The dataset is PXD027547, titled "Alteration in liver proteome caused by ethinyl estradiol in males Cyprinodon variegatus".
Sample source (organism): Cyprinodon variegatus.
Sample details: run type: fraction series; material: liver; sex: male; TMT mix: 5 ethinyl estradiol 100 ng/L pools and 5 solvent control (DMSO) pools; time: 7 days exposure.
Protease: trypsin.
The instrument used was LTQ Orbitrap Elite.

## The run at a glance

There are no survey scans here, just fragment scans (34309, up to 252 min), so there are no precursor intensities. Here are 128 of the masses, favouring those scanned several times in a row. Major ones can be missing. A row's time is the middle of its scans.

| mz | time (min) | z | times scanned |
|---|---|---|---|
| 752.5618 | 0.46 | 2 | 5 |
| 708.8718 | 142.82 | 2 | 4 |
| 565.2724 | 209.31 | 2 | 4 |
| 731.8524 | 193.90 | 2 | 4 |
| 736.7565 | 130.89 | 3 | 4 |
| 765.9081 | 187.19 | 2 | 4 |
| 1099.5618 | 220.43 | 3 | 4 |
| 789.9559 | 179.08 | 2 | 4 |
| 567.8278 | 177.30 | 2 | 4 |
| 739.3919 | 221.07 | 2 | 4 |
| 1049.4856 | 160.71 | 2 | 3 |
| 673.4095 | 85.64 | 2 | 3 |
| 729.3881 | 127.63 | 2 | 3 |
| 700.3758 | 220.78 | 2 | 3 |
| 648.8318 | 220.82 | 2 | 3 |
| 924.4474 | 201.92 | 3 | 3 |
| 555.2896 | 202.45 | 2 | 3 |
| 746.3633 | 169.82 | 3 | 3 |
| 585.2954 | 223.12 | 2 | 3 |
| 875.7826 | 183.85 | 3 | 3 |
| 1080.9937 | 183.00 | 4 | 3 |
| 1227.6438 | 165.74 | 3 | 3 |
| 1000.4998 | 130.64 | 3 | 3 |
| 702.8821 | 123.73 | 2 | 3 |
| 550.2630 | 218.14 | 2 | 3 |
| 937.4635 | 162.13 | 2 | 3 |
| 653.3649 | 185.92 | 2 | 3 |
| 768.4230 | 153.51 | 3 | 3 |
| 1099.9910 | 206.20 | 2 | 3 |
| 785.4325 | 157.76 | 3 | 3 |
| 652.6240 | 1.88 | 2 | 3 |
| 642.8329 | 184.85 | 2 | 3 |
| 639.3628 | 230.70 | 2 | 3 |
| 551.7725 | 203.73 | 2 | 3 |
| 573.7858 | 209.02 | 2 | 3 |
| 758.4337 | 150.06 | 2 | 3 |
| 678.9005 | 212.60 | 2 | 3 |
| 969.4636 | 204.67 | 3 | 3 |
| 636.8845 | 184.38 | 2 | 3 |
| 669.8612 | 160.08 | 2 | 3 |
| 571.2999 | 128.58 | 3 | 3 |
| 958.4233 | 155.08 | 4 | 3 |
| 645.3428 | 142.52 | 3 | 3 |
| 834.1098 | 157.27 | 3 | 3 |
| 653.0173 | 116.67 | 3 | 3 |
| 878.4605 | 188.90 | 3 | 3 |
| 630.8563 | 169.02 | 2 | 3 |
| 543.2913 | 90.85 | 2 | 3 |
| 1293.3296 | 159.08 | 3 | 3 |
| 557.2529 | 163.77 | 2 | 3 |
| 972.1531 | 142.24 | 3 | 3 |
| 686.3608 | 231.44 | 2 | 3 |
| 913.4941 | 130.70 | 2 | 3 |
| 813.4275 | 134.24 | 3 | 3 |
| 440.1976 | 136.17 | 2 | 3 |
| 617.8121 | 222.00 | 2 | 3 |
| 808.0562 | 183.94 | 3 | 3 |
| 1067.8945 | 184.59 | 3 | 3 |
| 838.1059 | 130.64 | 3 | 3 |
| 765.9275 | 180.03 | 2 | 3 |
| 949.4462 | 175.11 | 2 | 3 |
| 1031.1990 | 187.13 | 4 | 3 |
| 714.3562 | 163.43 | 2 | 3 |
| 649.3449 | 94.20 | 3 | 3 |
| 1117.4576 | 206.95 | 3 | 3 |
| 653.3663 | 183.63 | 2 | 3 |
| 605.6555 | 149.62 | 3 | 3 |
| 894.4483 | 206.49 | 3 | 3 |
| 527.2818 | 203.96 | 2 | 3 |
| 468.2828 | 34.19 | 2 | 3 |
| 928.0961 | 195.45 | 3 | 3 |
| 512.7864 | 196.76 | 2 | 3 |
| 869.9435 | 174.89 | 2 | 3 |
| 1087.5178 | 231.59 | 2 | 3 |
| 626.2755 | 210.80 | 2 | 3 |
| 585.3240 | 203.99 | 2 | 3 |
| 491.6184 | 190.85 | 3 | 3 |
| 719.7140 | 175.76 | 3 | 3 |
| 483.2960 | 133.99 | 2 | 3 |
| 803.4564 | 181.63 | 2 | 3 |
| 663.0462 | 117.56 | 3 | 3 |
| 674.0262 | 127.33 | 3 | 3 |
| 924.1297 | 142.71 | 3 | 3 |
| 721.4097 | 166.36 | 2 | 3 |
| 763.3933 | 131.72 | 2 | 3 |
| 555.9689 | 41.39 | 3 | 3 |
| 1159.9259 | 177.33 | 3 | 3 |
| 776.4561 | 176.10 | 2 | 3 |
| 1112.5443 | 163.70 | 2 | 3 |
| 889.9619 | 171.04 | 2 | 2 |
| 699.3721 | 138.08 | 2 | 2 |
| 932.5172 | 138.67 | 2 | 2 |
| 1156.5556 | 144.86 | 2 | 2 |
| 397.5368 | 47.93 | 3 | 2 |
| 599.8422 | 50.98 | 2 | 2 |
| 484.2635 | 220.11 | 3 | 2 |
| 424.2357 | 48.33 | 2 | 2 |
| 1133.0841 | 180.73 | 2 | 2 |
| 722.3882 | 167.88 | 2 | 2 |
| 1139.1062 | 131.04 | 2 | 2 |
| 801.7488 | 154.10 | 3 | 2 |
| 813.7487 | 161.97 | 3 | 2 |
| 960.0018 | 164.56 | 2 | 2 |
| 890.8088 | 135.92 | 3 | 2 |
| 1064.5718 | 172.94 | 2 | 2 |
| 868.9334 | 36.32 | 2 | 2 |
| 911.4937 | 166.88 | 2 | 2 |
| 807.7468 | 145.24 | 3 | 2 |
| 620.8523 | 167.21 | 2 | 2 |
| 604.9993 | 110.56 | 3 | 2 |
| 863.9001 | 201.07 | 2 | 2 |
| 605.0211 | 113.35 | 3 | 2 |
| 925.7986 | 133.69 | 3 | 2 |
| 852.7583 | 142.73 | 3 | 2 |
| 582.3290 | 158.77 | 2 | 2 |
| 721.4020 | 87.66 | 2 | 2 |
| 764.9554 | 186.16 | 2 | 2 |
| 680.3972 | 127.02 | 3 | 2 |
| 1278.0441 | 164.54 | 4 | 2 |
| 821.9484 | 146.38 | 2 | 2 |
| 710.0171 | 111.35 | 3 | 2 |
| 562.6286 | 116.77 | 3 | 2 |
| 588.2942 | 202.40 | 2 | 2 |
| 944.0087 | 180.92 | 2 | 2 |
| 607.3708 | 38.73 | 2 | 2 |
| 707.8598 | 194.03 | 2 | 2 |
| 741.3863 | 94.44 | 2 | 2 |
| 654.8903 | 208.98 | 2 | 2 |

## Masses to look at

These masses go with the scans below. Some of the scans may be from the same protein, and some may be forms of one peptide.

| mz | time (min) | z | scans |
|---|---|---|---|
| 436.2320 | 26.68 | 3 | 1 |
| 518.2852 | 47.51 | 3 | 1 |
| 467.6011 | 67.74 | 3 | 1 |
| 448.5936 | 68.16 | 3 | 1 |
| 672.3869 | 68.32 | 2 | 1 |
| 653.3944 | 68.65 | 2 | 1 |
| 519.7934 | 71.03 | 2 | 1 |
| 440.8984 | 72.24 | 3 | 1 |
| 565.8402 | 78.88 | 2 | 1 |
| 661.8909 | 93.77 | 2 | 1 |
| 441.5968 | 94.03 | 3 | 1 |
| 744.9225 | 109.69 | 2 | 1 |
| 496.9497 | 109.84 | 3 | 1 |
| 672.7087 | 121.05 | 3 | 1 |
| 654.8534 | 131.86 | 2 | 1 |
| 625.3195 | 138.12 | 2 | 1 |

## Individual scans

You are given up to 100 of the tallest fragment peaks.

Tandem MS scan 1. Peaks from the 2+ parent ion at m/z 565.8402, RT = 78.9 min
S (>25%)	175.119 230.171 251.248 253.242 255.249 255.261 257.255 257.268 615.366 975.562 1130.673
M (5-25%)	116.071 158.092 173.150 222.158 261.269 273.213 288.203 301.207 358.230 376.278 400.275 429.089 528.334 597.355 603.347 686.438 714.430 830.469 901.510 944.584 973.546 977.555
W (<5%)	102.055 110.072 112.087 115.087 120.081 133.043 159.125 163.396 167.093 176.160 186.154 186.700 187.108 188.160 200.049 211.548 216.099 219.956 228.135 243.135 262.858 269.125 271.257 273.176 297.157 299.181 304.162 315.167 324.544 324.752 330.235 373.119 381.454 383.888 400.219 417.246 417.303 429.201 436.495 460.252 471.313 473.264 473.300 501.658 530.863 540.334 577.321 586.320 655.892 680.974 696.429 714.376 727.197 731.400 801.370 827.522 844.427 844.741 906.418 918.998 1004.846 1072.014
Candidates, best first:
1. [+229.1629]-AVQSVLER | near certain
From: Pyridoxal phosphate homeostasis protein (PROSC, A0A3Q2E3Z2)
Peak identities: E immonium (102.055), R-17 immonium (112.087), y1-17 (158.092), y1 (175.119), tag ion (230.171), a1 (273.213), b1 (301.207), y2 (304.162), y3-17 (400.219), b2 (400.275), y3 (417.246), b3 (528.334), y5-17 (586.320), b4-18 (597.355), y5 (603.347), b4 (615.366), a5 (686.438), b5-18 (696.429), y6-17 (714.376), b5 (714.430), y6 (731.400), b6 (827.522), y7 (830.469), precursor (1130.673)

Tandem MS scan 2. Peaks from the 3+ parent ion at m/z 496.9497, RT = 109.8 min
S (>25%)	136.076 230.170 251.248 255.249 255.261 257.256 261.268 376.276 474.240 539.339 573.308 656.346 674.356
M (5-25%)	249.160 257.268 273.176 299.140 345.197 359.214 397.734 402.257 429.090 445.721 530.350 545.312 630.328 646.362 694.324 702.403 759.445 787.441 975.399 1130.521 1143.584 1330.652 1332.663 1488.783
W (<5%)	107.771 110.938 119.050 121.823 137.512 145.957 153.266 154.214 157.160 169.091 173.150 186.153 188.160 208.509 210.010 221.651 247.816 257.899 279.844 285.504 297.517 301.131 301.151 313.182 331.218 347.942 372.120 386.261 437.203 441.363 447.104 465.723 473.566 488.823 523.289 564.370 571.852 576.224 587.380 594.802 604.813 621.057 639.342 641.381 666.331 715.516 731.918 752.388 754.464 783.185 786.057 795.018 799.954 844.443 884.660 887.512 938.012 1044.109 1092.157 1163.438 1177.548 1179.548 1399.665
Candidates, best first:
1. [+229.1629]-EDVTLYYK[+229.1629] | near certain
From: protein-glutamine gamma-glutamyltransferase (A0A3Q2CZ39)
Peak identities: Y immonium (136.076), tag ion (230.170), a1 (331.218), b1 (359.214), y1 (376.276), b2 (474.240), y2 (539.339), a3 (545.312), b3 (573.308), a4 (646.362), b4-18 (656.346), b4 (674.356), y3 (702.403), a5 (759.445), b5 (787.441)

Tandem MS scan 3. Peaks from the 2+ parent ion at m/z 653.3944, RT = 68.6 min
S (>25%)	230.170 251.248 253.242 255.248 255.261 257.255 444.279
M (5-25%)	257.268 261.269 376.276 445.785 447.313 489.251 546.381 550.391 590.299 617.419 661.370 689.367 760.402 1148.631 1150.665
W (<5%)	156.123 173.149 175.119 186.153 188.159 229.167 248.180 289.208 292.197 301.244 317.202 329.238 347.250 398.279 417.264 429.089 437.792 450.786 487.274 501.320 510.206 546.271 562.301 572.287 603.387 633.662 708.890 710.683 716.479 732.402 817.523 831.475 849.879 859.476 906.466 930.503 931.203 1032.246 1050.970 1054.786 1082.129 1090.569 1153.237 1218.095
Candidates, best first:
1. [+229.1629]-SGDTVAVAK[+229.1629] | near certain
From: Indoleamine 2,3-dioxygenase 1 (A0A3Q2CRU4)
Peak identities: tag ion (230.170), a1 (289.208), b1 (317.202), y1 (376.276), y2 (447.313), b3 (489.251), y3 (546.381), a4 (562.301), b4-18 (572.287), b4 (590.299), y4 (617.419), a5 (661.370), b5 (689.367), y5 (716.479), b6 (760.402), a7 (831.475), b7 (859.476), b8 (930.503)

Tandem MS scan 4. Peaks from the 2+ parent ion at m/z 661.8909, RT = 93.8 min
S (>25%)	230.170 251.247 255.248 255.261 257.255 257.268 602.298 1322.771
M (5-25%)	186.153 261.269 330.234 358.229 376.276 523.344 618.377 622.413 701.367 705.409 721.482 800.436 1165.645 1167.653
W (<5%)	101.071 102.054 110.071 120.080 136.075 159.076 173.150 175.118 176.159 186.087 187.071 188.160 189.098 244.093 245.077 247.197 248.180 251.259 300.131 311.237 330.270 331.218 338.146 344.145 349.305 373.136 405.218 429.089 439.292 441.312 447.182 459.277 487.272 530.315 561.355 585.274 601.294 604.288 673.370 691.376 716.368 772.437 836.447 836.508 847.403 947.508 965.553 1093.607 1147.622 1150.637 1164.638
Candidates, best first:
1. [+229.1629]-QEDVVFK[+229.1629] | near certain
From: protein-glutamine gamma-glutamyltransferase (A0A3Q2CZ39)
Peak identities: Q immonium (101.071), E immonium (102.054), F immonium (120.080), tag ion (230.170), a1 (330.234), int. EDV (344.145), b1 (358.229), y1 (376.276), a2 (459.277), b2 (487.272), y2 (523.344), b3-17 (585.274), b3 (602.298), y3 (622.413), a4 (673.370), b4 (701.367), y4 (721.482), a5 (772.437), b5 (800.436), y5 (836.508), b6 (947.508), y6 (965.553), precursor (1322.771)

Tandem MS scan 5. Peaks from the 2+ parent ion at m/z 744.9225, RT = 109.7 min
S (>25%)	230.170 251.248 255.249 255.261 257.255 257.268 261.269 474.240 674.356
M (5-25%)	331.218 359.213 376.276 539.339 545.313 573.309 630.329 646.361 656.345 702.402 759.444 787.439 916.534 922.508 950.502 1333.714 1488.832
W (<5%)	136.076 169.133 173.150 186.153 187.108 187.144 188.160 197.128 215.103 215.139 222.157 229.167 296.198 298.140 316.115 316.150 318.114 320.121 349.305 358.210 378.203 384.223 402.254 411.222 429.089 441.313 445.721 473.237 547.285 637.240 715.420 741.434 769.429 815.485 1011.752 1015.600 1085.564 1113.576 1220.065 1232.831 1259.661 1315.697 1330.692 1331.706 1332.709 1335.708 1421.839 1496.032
Same neutral mass as scan 2, in a different charge state and at about the same time. The peaks in common include scan 2's b1, b2, b3, b4, b5, y1, y2 and y3.
Candidates, best first:
1. [+229.1629]-EDVTLYYK[+229.1629] | near certain
From: protein-glutamine gamma-glutamyltransferase (A0A3Q2CZ39)
Peak identities: Y immonium (136.076), tag ion (230.170), int. DVT-18 (298.140), int. DVT (316.150), a1 (331.218), b1 (359.213), y1 (376.276), int. TLY (378.203), b2 (474.240), y2 (539.339), a3 (545.313), b3 (573.309), a4 (646.361), b4-18 (656.345), b4 (674.356), y3 (702.402), a5 (759.444), b5-18 (769.429), b5 (787.439), y4 (815.485), y5 (916.534), a6 (922.508), b6 (950.502), y6 (1015.600), b7 (1113.576), precursor (1488.832)

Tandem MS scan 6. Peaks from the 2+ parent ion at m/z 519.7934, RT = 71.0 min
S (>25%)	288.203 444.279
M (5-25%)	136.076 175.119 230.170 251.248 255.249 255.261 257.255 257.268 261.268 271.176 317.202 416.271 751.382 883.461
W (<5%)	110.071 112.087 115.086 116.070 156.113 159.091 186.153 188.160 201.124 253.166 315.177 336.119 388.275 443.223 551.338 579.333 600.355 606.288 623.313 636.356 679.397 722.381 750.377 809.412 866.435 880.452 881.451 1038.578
Candidates, best first:
1. [+229.1629]-SVYGDIR | near certain
From: protein-glutamine gamma-glutamyltransferase (A0A3Q2CZ39)
Peak identities: R-17 immonium (112.087), Y immonium (136.076), y1 (175.119), tag ion (230.170), y2-17 (271.176), y2 (288.203), b1 (317.202), int. YGD (336.119), a2 (388.275), b2 (416.271), y4-17 (443.223), a3 (551.338), b3 (579.333), y5-17 (606.288), y5 (623.313), b4 (636.356), y6 (722.381), b5 (751.382), precursor (1038.578)

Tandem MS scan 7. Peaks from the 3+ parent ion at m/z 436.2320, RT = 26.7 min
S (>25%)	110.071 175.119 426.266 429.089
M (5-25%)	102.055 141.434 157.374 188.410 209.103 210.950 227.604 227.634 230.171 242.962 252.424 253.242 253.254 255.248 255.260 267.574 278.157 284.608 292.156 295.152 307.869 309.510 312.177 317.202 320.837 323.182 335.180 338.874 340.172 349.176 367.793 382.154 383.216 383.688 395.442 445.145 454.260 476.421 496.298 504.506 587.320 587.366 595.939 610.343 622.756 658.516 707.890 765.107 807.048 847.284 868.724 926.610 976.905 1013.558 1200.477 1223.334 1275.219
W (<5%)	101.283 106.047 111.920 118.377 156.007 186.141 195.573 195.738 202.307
Candidates, best first:
1. [+229.1629]-SHENNLAHR | near certain
From: protein-glutamine gamma-glutamyltransferase (A0A3Q2CZ39)
Peak identities: E immonium (102.055), H immonium (110.071), y1 (175.119), int. AH (209.103), b2(2+) (227.634), tag ion (230.171), b3(2+) (292.156), y2-17 (295.152), y2 (312.177), b1 (317.202), b4-18(2+) (340.172), b4(2+) (349.176), y3 (383.216), a2 (426.266), b2 (454.260), y4 (496.298), y5 (610.343)

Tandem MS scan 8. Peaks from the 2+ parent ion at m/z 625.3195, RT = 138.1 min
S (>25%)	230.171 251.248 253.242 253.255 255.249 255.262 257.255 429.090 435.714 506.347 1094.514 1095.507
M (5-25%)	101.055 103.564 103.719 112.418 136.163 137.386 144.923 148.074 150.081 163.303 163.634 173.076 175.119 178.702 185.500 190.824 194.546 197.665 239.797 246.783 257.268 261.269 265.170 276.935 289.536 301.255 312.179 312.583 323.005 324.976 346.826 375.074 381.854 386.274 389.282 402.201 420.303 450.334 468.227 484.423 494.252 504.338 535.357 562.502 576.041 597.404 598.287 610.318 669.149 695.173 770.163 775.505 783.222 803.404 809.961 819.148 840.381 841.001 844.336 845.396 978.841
Candidates, best first: no peptide assigned

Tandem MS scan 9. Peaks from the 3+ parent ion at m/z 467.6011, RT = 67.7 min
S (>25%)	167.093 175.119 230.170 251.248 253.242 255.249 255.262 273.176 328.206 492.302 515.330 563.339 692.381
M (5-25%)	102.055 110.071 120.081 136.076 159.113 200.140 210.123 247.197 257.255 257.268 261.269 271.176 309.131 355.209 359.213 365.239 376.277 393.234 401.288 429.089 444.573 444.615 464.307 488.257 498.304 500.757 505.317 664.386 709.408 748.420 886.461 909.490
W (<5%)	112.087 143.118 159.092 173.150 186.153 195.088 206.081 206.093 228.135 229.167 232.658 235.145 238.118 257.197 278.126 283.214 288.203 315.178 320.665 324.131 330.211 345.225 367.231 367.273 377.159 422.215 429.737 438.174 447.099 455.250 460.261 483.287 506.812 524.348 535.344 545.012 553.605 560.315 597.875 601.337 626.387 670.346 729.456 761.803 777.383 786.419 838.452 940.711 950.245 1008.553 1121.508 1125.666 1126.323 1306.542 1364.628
Candidates, best first:
1. [+229.1629]-YVAEH[+57.0215]NLIR | very likely
From: protein-glutamine gamma-glutamyltransferase (A0A3Q2CZ39)
Peak identities: E immonium (102.055), H immonium (110.071), R-17 immonium (112.087), Y immonium (136.076), y1 (175.119), tag ion (230.170), y2-17 (271.176), y2 (288.203), y5(2+) (355.209), a1 (365.239), b1 (393.234), y3 (401.288), int. H[+57.0215]NL (422.215), int. EH[+57.0215]N (438.174), y7(2+) (455.250), a2 (464.307), b2 (492.302), y4-17 (498.304), b6(2+) (500.757), y4 (515.330), a3 (535.344), b3 (563.339), a4 (664.386), b4 (692.381), y5 (709.408), y6 (838.452), b5 (886.461), y7 (909.490), y8 (1008.553)

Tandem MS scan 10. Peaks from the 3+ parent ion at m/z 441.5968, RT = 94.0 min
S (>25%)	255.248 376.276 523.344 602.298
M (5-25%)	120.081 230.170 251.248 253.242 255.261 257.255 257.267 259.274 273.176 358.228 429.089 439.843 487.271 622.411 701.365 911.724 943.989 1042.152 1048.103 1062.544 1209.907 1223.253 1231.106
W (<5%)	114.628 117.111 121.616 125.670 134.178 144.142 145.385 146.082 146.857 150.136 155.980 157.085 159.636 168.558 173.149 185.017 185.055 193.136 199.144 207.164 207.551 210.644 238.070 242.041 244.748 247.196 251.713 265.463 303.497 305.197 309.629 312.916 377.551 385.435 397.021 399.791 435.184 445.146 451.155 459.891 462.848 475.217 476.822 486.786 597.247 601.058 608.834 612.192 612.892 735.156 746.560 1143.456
Same neutral mass as scan 4, at another charge and at about the same time. Shared peaks include that scan's b1, b2, b3, b4, y1, y2 and y3.
Candidates, best first:
1. [+229.1629]-QEDVVFK[+229.1629] | near certain
From: protein-glutamine gamma-glutamyltransferase (A0A3Q2CZ39)
Peak identities: F immonium (120.081), int. VV (199.144), tag ion (230.170), b1 (358.228), y1 (376.276), b2 (487.271), y2 (523.344), b3 (602.298), y3 (622.411), b4 (701.365)

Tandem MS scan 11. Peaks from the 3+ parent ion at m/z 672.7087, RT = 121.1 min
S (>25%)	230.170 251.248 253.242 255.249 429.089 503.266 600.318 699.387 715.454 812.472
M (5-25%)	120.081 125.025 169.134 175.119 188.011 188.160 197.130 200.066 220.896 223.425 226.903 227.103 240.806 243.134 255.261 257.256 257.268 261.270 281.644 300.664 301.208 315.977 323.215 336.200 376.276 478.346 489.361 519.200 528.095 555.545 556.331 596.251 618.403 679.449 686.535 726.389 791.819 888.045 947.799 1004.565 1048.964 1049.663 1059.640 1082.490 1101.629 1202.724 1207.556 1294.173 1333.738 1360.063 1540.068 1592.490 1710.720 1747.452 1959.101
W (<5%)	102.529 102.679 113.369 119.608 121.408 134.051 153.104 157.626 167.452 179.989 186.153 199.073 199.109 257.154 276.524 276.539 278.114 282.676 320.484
Candidates, best first:
1. [+229.1629]-ASDPVILESC[+57.0215]PEIK[+229.1629] | near certain
From: Pyridoxal phosphate homeostasis protein (PROSC, A0A3Q2E3Z2)
Peak identities: tag ion (230.170), b1 (301.208), y1 (376.276), y2 (489.361), b3 (503.266), b4 (600.318), y3 (618.403), b5 (699.387), y4 (715.454), b6 (812.472)

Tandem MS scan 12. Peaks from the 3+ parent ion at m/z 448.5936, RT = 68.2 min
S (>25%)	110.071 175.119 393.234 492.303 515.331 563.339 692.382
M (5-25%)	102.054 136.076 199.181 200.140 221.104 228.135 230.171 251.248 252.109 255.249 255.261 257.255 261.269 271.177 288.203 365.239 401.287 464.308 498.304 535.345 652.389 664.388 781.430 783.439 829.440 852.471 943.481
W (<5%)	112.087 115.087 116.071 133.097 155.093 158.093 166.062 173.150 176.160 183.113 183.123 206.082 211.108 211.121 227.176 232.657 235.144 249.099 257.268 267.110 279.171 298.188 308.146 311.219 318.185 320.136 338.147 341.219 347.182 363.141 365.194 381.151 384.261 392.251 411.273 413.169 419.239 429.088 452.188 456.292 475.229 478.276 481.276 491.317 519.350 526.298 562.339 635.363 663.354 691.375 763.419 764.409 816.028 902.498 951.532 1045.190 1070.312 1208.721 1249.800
Compared with scan 9, this peptide measures about 57.02 Da lighter. Recurring here: that scan's b1, b2, b3, b4, y1, y2, y3 and y4. Moved by the same mass: that scan's b5 to 829.440, y5 to 652.389, y6 to 781.430, y7 to 852.471, y8 to 951.532.
Candidates, best first:
1. [+229.1629]-YVAEHNLIR | near certain
From: protein-glutamine gamma-glutamyltransferase (A0A3Q2CZ39)
Peak identities: E immonium (102.054), H immonium (110.071), R-17 immonium (112.087), Y immonium (136.076), y1-17 (158.093), y1 (175.119), int. LI-28 (199.181), int. NL-28 (200.140), int. LI (227.176), int. NL (228.135), tag ion (230.171), int. EH-18 (249.099), int. HN (252.109), int. EH (267.110), y2-17 (271.177), y2 (288.203), y5-17(2+) (318.185), int. AEH-18 (320.136), int. AEH (338.147), int. NLI (341.219), int. EHN-18 (363.141), int. HNL (365.194), a1 (365.239), int. EHN (381.151), y3-17 (384.261), b1 (393.234), y3 (401.287), int. AEHN (452.188), a2 (464.308), int. HNLI (478.276), b2 (492.303), y4-17 (498.304), y4 (515.331), a3 (535.345), b3 (563.339), y5-17 (635.363), y5 (652.389), a4 (664.388), b4 (692.382), y6-18 (763.419), y6-17 (764.409), y6 (781.430), b5 (829.440), y7 (852.471), b6 (943.481), y8 (951.532)

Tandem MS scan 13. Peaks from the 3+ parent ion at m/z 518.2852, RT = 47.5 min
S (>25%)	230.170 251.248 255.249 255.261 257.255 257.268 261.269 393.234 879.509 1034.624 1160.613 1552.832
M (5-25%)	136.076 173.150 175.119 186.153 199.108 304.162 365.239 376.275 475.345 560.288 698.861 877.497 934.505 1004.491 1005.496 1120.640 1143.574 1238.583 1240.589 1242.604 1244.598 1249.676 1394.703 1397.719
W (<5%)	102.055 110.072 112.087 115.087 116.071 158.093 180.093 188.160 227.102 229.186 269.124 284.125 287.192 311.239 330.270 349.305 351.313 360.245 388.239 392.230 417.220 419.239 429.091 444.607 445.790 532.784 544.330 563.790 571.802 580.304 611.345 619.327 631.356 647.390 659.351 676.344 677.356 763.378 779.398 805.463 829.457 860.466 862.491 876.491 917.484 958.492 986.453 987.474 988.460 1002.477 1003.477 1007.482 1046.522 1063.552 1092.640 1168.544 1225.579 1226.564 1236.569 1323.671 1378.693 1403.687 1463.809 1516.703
Candidates, best first:
1. [+229.1629]-YPEGSK[+229.1629]EER | near certain
From: protein-glutamine gamma-glutamyltransferase (A0A3Q2CZ39)
Peak identities: E immonium (102.055), R-17 immonium (112.087), Y immonium (136.076), y1-17 (158.093), y1 (175.119), tag ion (230.170), int. PEG (284.125), y2 (304.162), a1 (365.239), b1 (393.234), y8-18(2+) (571.802), b3 (619.327), int. EGSK[+229.1629] (631.356), b4 (676.344), b5 (763.378), y5-17 (860.466), y5 (877.497), y6-17 (917.484), y6 (934.505), y7-17 (1046.522), y7 (1063.552), a6 (1092.640), b6 (1120.640), y8-17 (1143.574), y8 (1160.613), b7 (1249.676), precursor (1552.832)

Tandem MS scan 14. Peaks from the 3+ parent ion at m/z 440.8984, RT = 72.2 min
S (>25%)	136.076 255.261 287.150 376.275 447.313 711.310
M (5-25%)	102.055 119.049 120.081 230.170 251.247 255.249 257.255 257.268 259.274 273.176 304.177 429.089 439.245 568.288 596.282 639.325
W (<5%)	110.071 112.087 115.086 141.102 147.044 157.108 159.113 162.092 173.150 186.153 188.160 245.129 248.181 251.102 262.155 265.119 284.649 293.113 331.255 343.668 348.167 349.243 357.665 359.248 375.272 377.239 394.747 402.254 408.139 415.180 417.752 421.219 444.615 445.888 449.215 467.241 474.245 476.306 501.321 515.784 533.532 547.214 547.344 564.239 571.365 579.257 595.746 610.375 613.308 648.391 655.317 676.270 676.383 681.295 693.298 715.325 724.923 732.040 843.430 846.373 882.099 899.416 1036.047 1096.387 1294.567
Candidates, best first:
1. FRYEDYAK[+229.1629] | near certain
From: protein-glutamine gamma-glutamyltransferase (A0A3Q2CZ39)
Peak identities: E immonium (102.055), R-17 immonium (112.087), F immonium (120.081), Y immonium (136.076), tag ion (230.170), int. YE-28 (265.119), b2-17 (287.150), int. YE (293.113), b2 (304.177), y1-17 (359.248), y1 (376.275), int. YED (408.139), a3 (439.245), y2 (447.313), int. RYE (449.215), b3 (467.241), int. RYED (564.239), a4 (568.288), b4-17 (579.257), b4 (596.282), y3 (610.375), b5-18 (693.298), b5 (711.310)

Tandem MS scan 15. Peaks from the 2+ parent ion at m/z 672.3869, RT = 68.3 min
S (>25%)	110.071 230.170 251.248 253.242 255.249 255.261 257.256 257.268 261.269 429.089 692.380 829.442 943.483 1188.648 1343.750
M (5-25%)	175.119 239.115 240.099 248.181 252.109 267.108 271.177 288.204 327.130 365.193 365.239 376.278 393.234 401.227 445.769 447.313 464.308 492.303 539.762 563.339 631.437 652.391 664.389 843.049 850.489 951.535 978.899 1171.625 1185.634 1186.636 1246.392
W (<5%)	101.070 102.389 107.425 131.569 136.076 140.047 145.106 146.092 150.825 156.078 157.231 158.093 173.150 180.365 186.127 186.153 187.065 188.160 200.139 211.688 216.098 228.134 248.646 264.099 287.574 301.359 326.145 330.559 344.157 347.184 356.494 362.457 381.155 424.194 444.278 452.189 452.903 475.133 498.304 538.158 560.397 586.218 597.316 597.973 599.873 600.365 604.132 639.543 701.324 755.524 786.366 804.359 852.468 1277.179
Same neutral mass as scan 12, in a different charge state and at about the same time. Shared peaks include that scan's b4, b5, b6, y1, y2, y5, y7 and y8.
Candidates, best first:
1. [+229.1629]-YVAEHNLIR | near certain
From: protein-glutamine gamma-glutamyltransferase (A0A3Q2CZ39)
Peak identities: H immonium (110.071), Y immonium (136.076), y1-17 (158.093), y1 (175.119), tag ion (230.170), y2-17 (271.177), y2 (288.204), int. HNL (365.193), a1 (365.239), int. EHN (381.155), b1 (393.234), int. AEHN (452.189), a2 (464.308), b2 (492.303), y4-17 (498.304), b3 (563.339), y5 (652.391), a4 (664.389), b4 (692.380), b5 (829.442), y7 (852.468), b6 (943.483), y8 (951.535)

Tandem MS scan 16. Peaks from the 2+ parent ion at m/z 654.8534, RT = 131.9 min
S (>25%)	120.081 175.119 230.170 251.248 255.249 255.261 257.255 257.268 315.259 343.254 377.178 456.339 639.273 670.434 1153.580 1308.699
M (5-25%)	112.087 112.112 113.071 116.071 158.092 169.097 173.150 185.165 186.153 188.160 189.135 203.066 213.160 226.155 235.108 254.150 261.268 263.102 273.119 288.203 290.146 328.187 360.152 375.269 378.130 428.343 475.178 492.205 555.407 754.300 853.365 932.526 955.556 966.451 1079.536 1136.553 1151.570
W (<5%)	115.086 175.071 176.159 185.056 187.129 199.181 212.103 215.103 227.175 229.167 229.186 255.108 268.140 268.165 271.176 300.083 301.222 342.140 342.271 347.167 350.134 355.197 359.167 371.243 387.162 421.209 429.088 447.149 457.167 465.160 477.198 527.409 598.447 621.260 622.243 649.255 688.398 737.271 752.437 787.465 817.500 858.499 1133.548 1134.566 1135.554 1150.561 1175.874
Candidates, best first:
1. [+229.1629]-LLVDFDSDR | near certain
From: protein-glutamine gamma-glutamyltransferase (A0A3Q2CZ39)
Peak identities: R-17 immonium (112.087), F immonium (120.081), y1-17 (158.092), int. DS-28 (175.071), y1 (175.119), int. DS-18 (185.056), int. LV-28 (185.165), int. DS (203.066), int. LV (213.160), int. VD (215.103), tag ion (230.170), int. DF-28 (235.108), int. DF (263.102), y2-17 (273.119), y2 (290.146), a1 (315.259), int. LVD (328.187), b1 (343.254), int. FDS (350.134), y3-18 (359.167), y3-17 (360.152), y3 (377.178), int. DFD (378.130), a2 (428.343), b2 (456.339), int. DFDS (465.160), y4-17 (475.178), int. VDFD (477.198), y4 (492.205), a3 (527.409), b3 (555.407), y5-18 (621.260), y5-17 (622.243), y5 (639.273), b4 (670.434), y6-17 (737.271), y6 (754.300), b5 (817.500), y7 (853.365), b6 (932.526), y8 (966.451), precursor (1308.699)

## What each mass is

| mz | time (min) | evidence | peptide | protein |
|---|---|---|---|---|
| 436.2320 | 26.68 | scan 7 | [+229.1629]-SHENNLAHR | protein-glutamine gamma-glutamyltransferase (A0A3Q2CZ39) |
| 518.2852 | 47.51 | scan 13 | [+229.1629]-YPEGSK[+229.1629]EER | protein-glutamine gamma-glutamyltransferase (A0A3Q2CZ39) |
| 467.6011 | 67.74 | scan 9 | [+229.1629]-YVAEH[+57.0215]NLIR | protein-glutamine gamma-glutamyltransferase (A0A3Q2CZ39) |
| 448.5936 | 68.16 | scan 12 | [+229.1629]-YVAEHNLIR | protein-glutamine gamma-glutamyltransferase (A0A3Q2CZ39) |
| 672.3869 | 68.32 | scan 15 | [+229.1629]-YVAEHNLIR | protein-glutamine gamma-glutamyltransferase (A0A3Q2CZ39) |
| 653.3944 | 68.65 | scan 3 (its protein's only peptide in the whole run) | [+229.1629]-SGDTVAVAK[+229.1629] | Indoleamine 2,3-dioxygenase 1 (A0A3Q2CRU4) (rests on one peptide) |
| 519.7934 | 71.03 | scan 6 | [+229.1629]-SVYGDIR | protein-glutamine gamma-glutamyltransferase (A0A3Q2CZ39) |
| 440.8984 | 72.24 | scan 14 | FRYEDYAK[+229.1629] | protein-glutamine gamma-glutamyltransferase (A0A3Q2CZ39) |
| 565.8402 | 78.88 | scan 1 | [+229.1629]-AVQSVLER | PROSC |
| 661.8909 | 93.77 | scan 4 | [+229.1629]-QEDVVFK[+229.1629] | protein-glutamine gamma-glutamyltransferase (A0A3Q2CZ39) |
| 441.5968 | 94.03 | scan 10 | [+229.1629]-QEDVVFK[+229.1629] | protein-glutamine gamma-glutamyltransferase (A0A3Q2CZ39) |
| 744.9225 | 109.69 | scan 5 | [+229.1629]-EDVTLYYK[+229.1629] | protein-glutamine gamma-glutamyltransferase (A0A3Q2CZ39) |
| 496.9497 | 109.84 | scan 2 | [+229.1629]-EDVTLYYK[+229.1629] | protein-glutamine gamma-glutamyltransferase (A0A3Q2CZ39) |
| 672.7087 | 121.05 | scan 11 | [+229.1629]-ASDPVILESC[+57.0215]PEIK[+229.1629] | PROSC |
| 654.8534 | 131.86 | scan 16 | [+229.1629]-LLVDFDSDR | protein-glutamine gamma-glutamyltransferase (A0A3Q2CZ39) |
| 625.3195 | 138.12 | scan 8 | unassigned | - |

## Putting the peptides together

- Scans 1 and 11: 2 peptides of Pyridoxal phosphate homeostasis protein (PROSC, A0A3Q2E3Z2). These scans cover residues 13-20 and 74-87 of its 294 residues.
- Scans 2, 4, 5, 6, 7, 9, 10, 12, 13, 14, 15 and 16: 8 peptides of protein-glutamine gamma-glutamyltransferase (A0A3Q2CZ39). These scans cover residues 15-23, 65-71, 423-446, 540-556 and 657-665 of its 692 residues.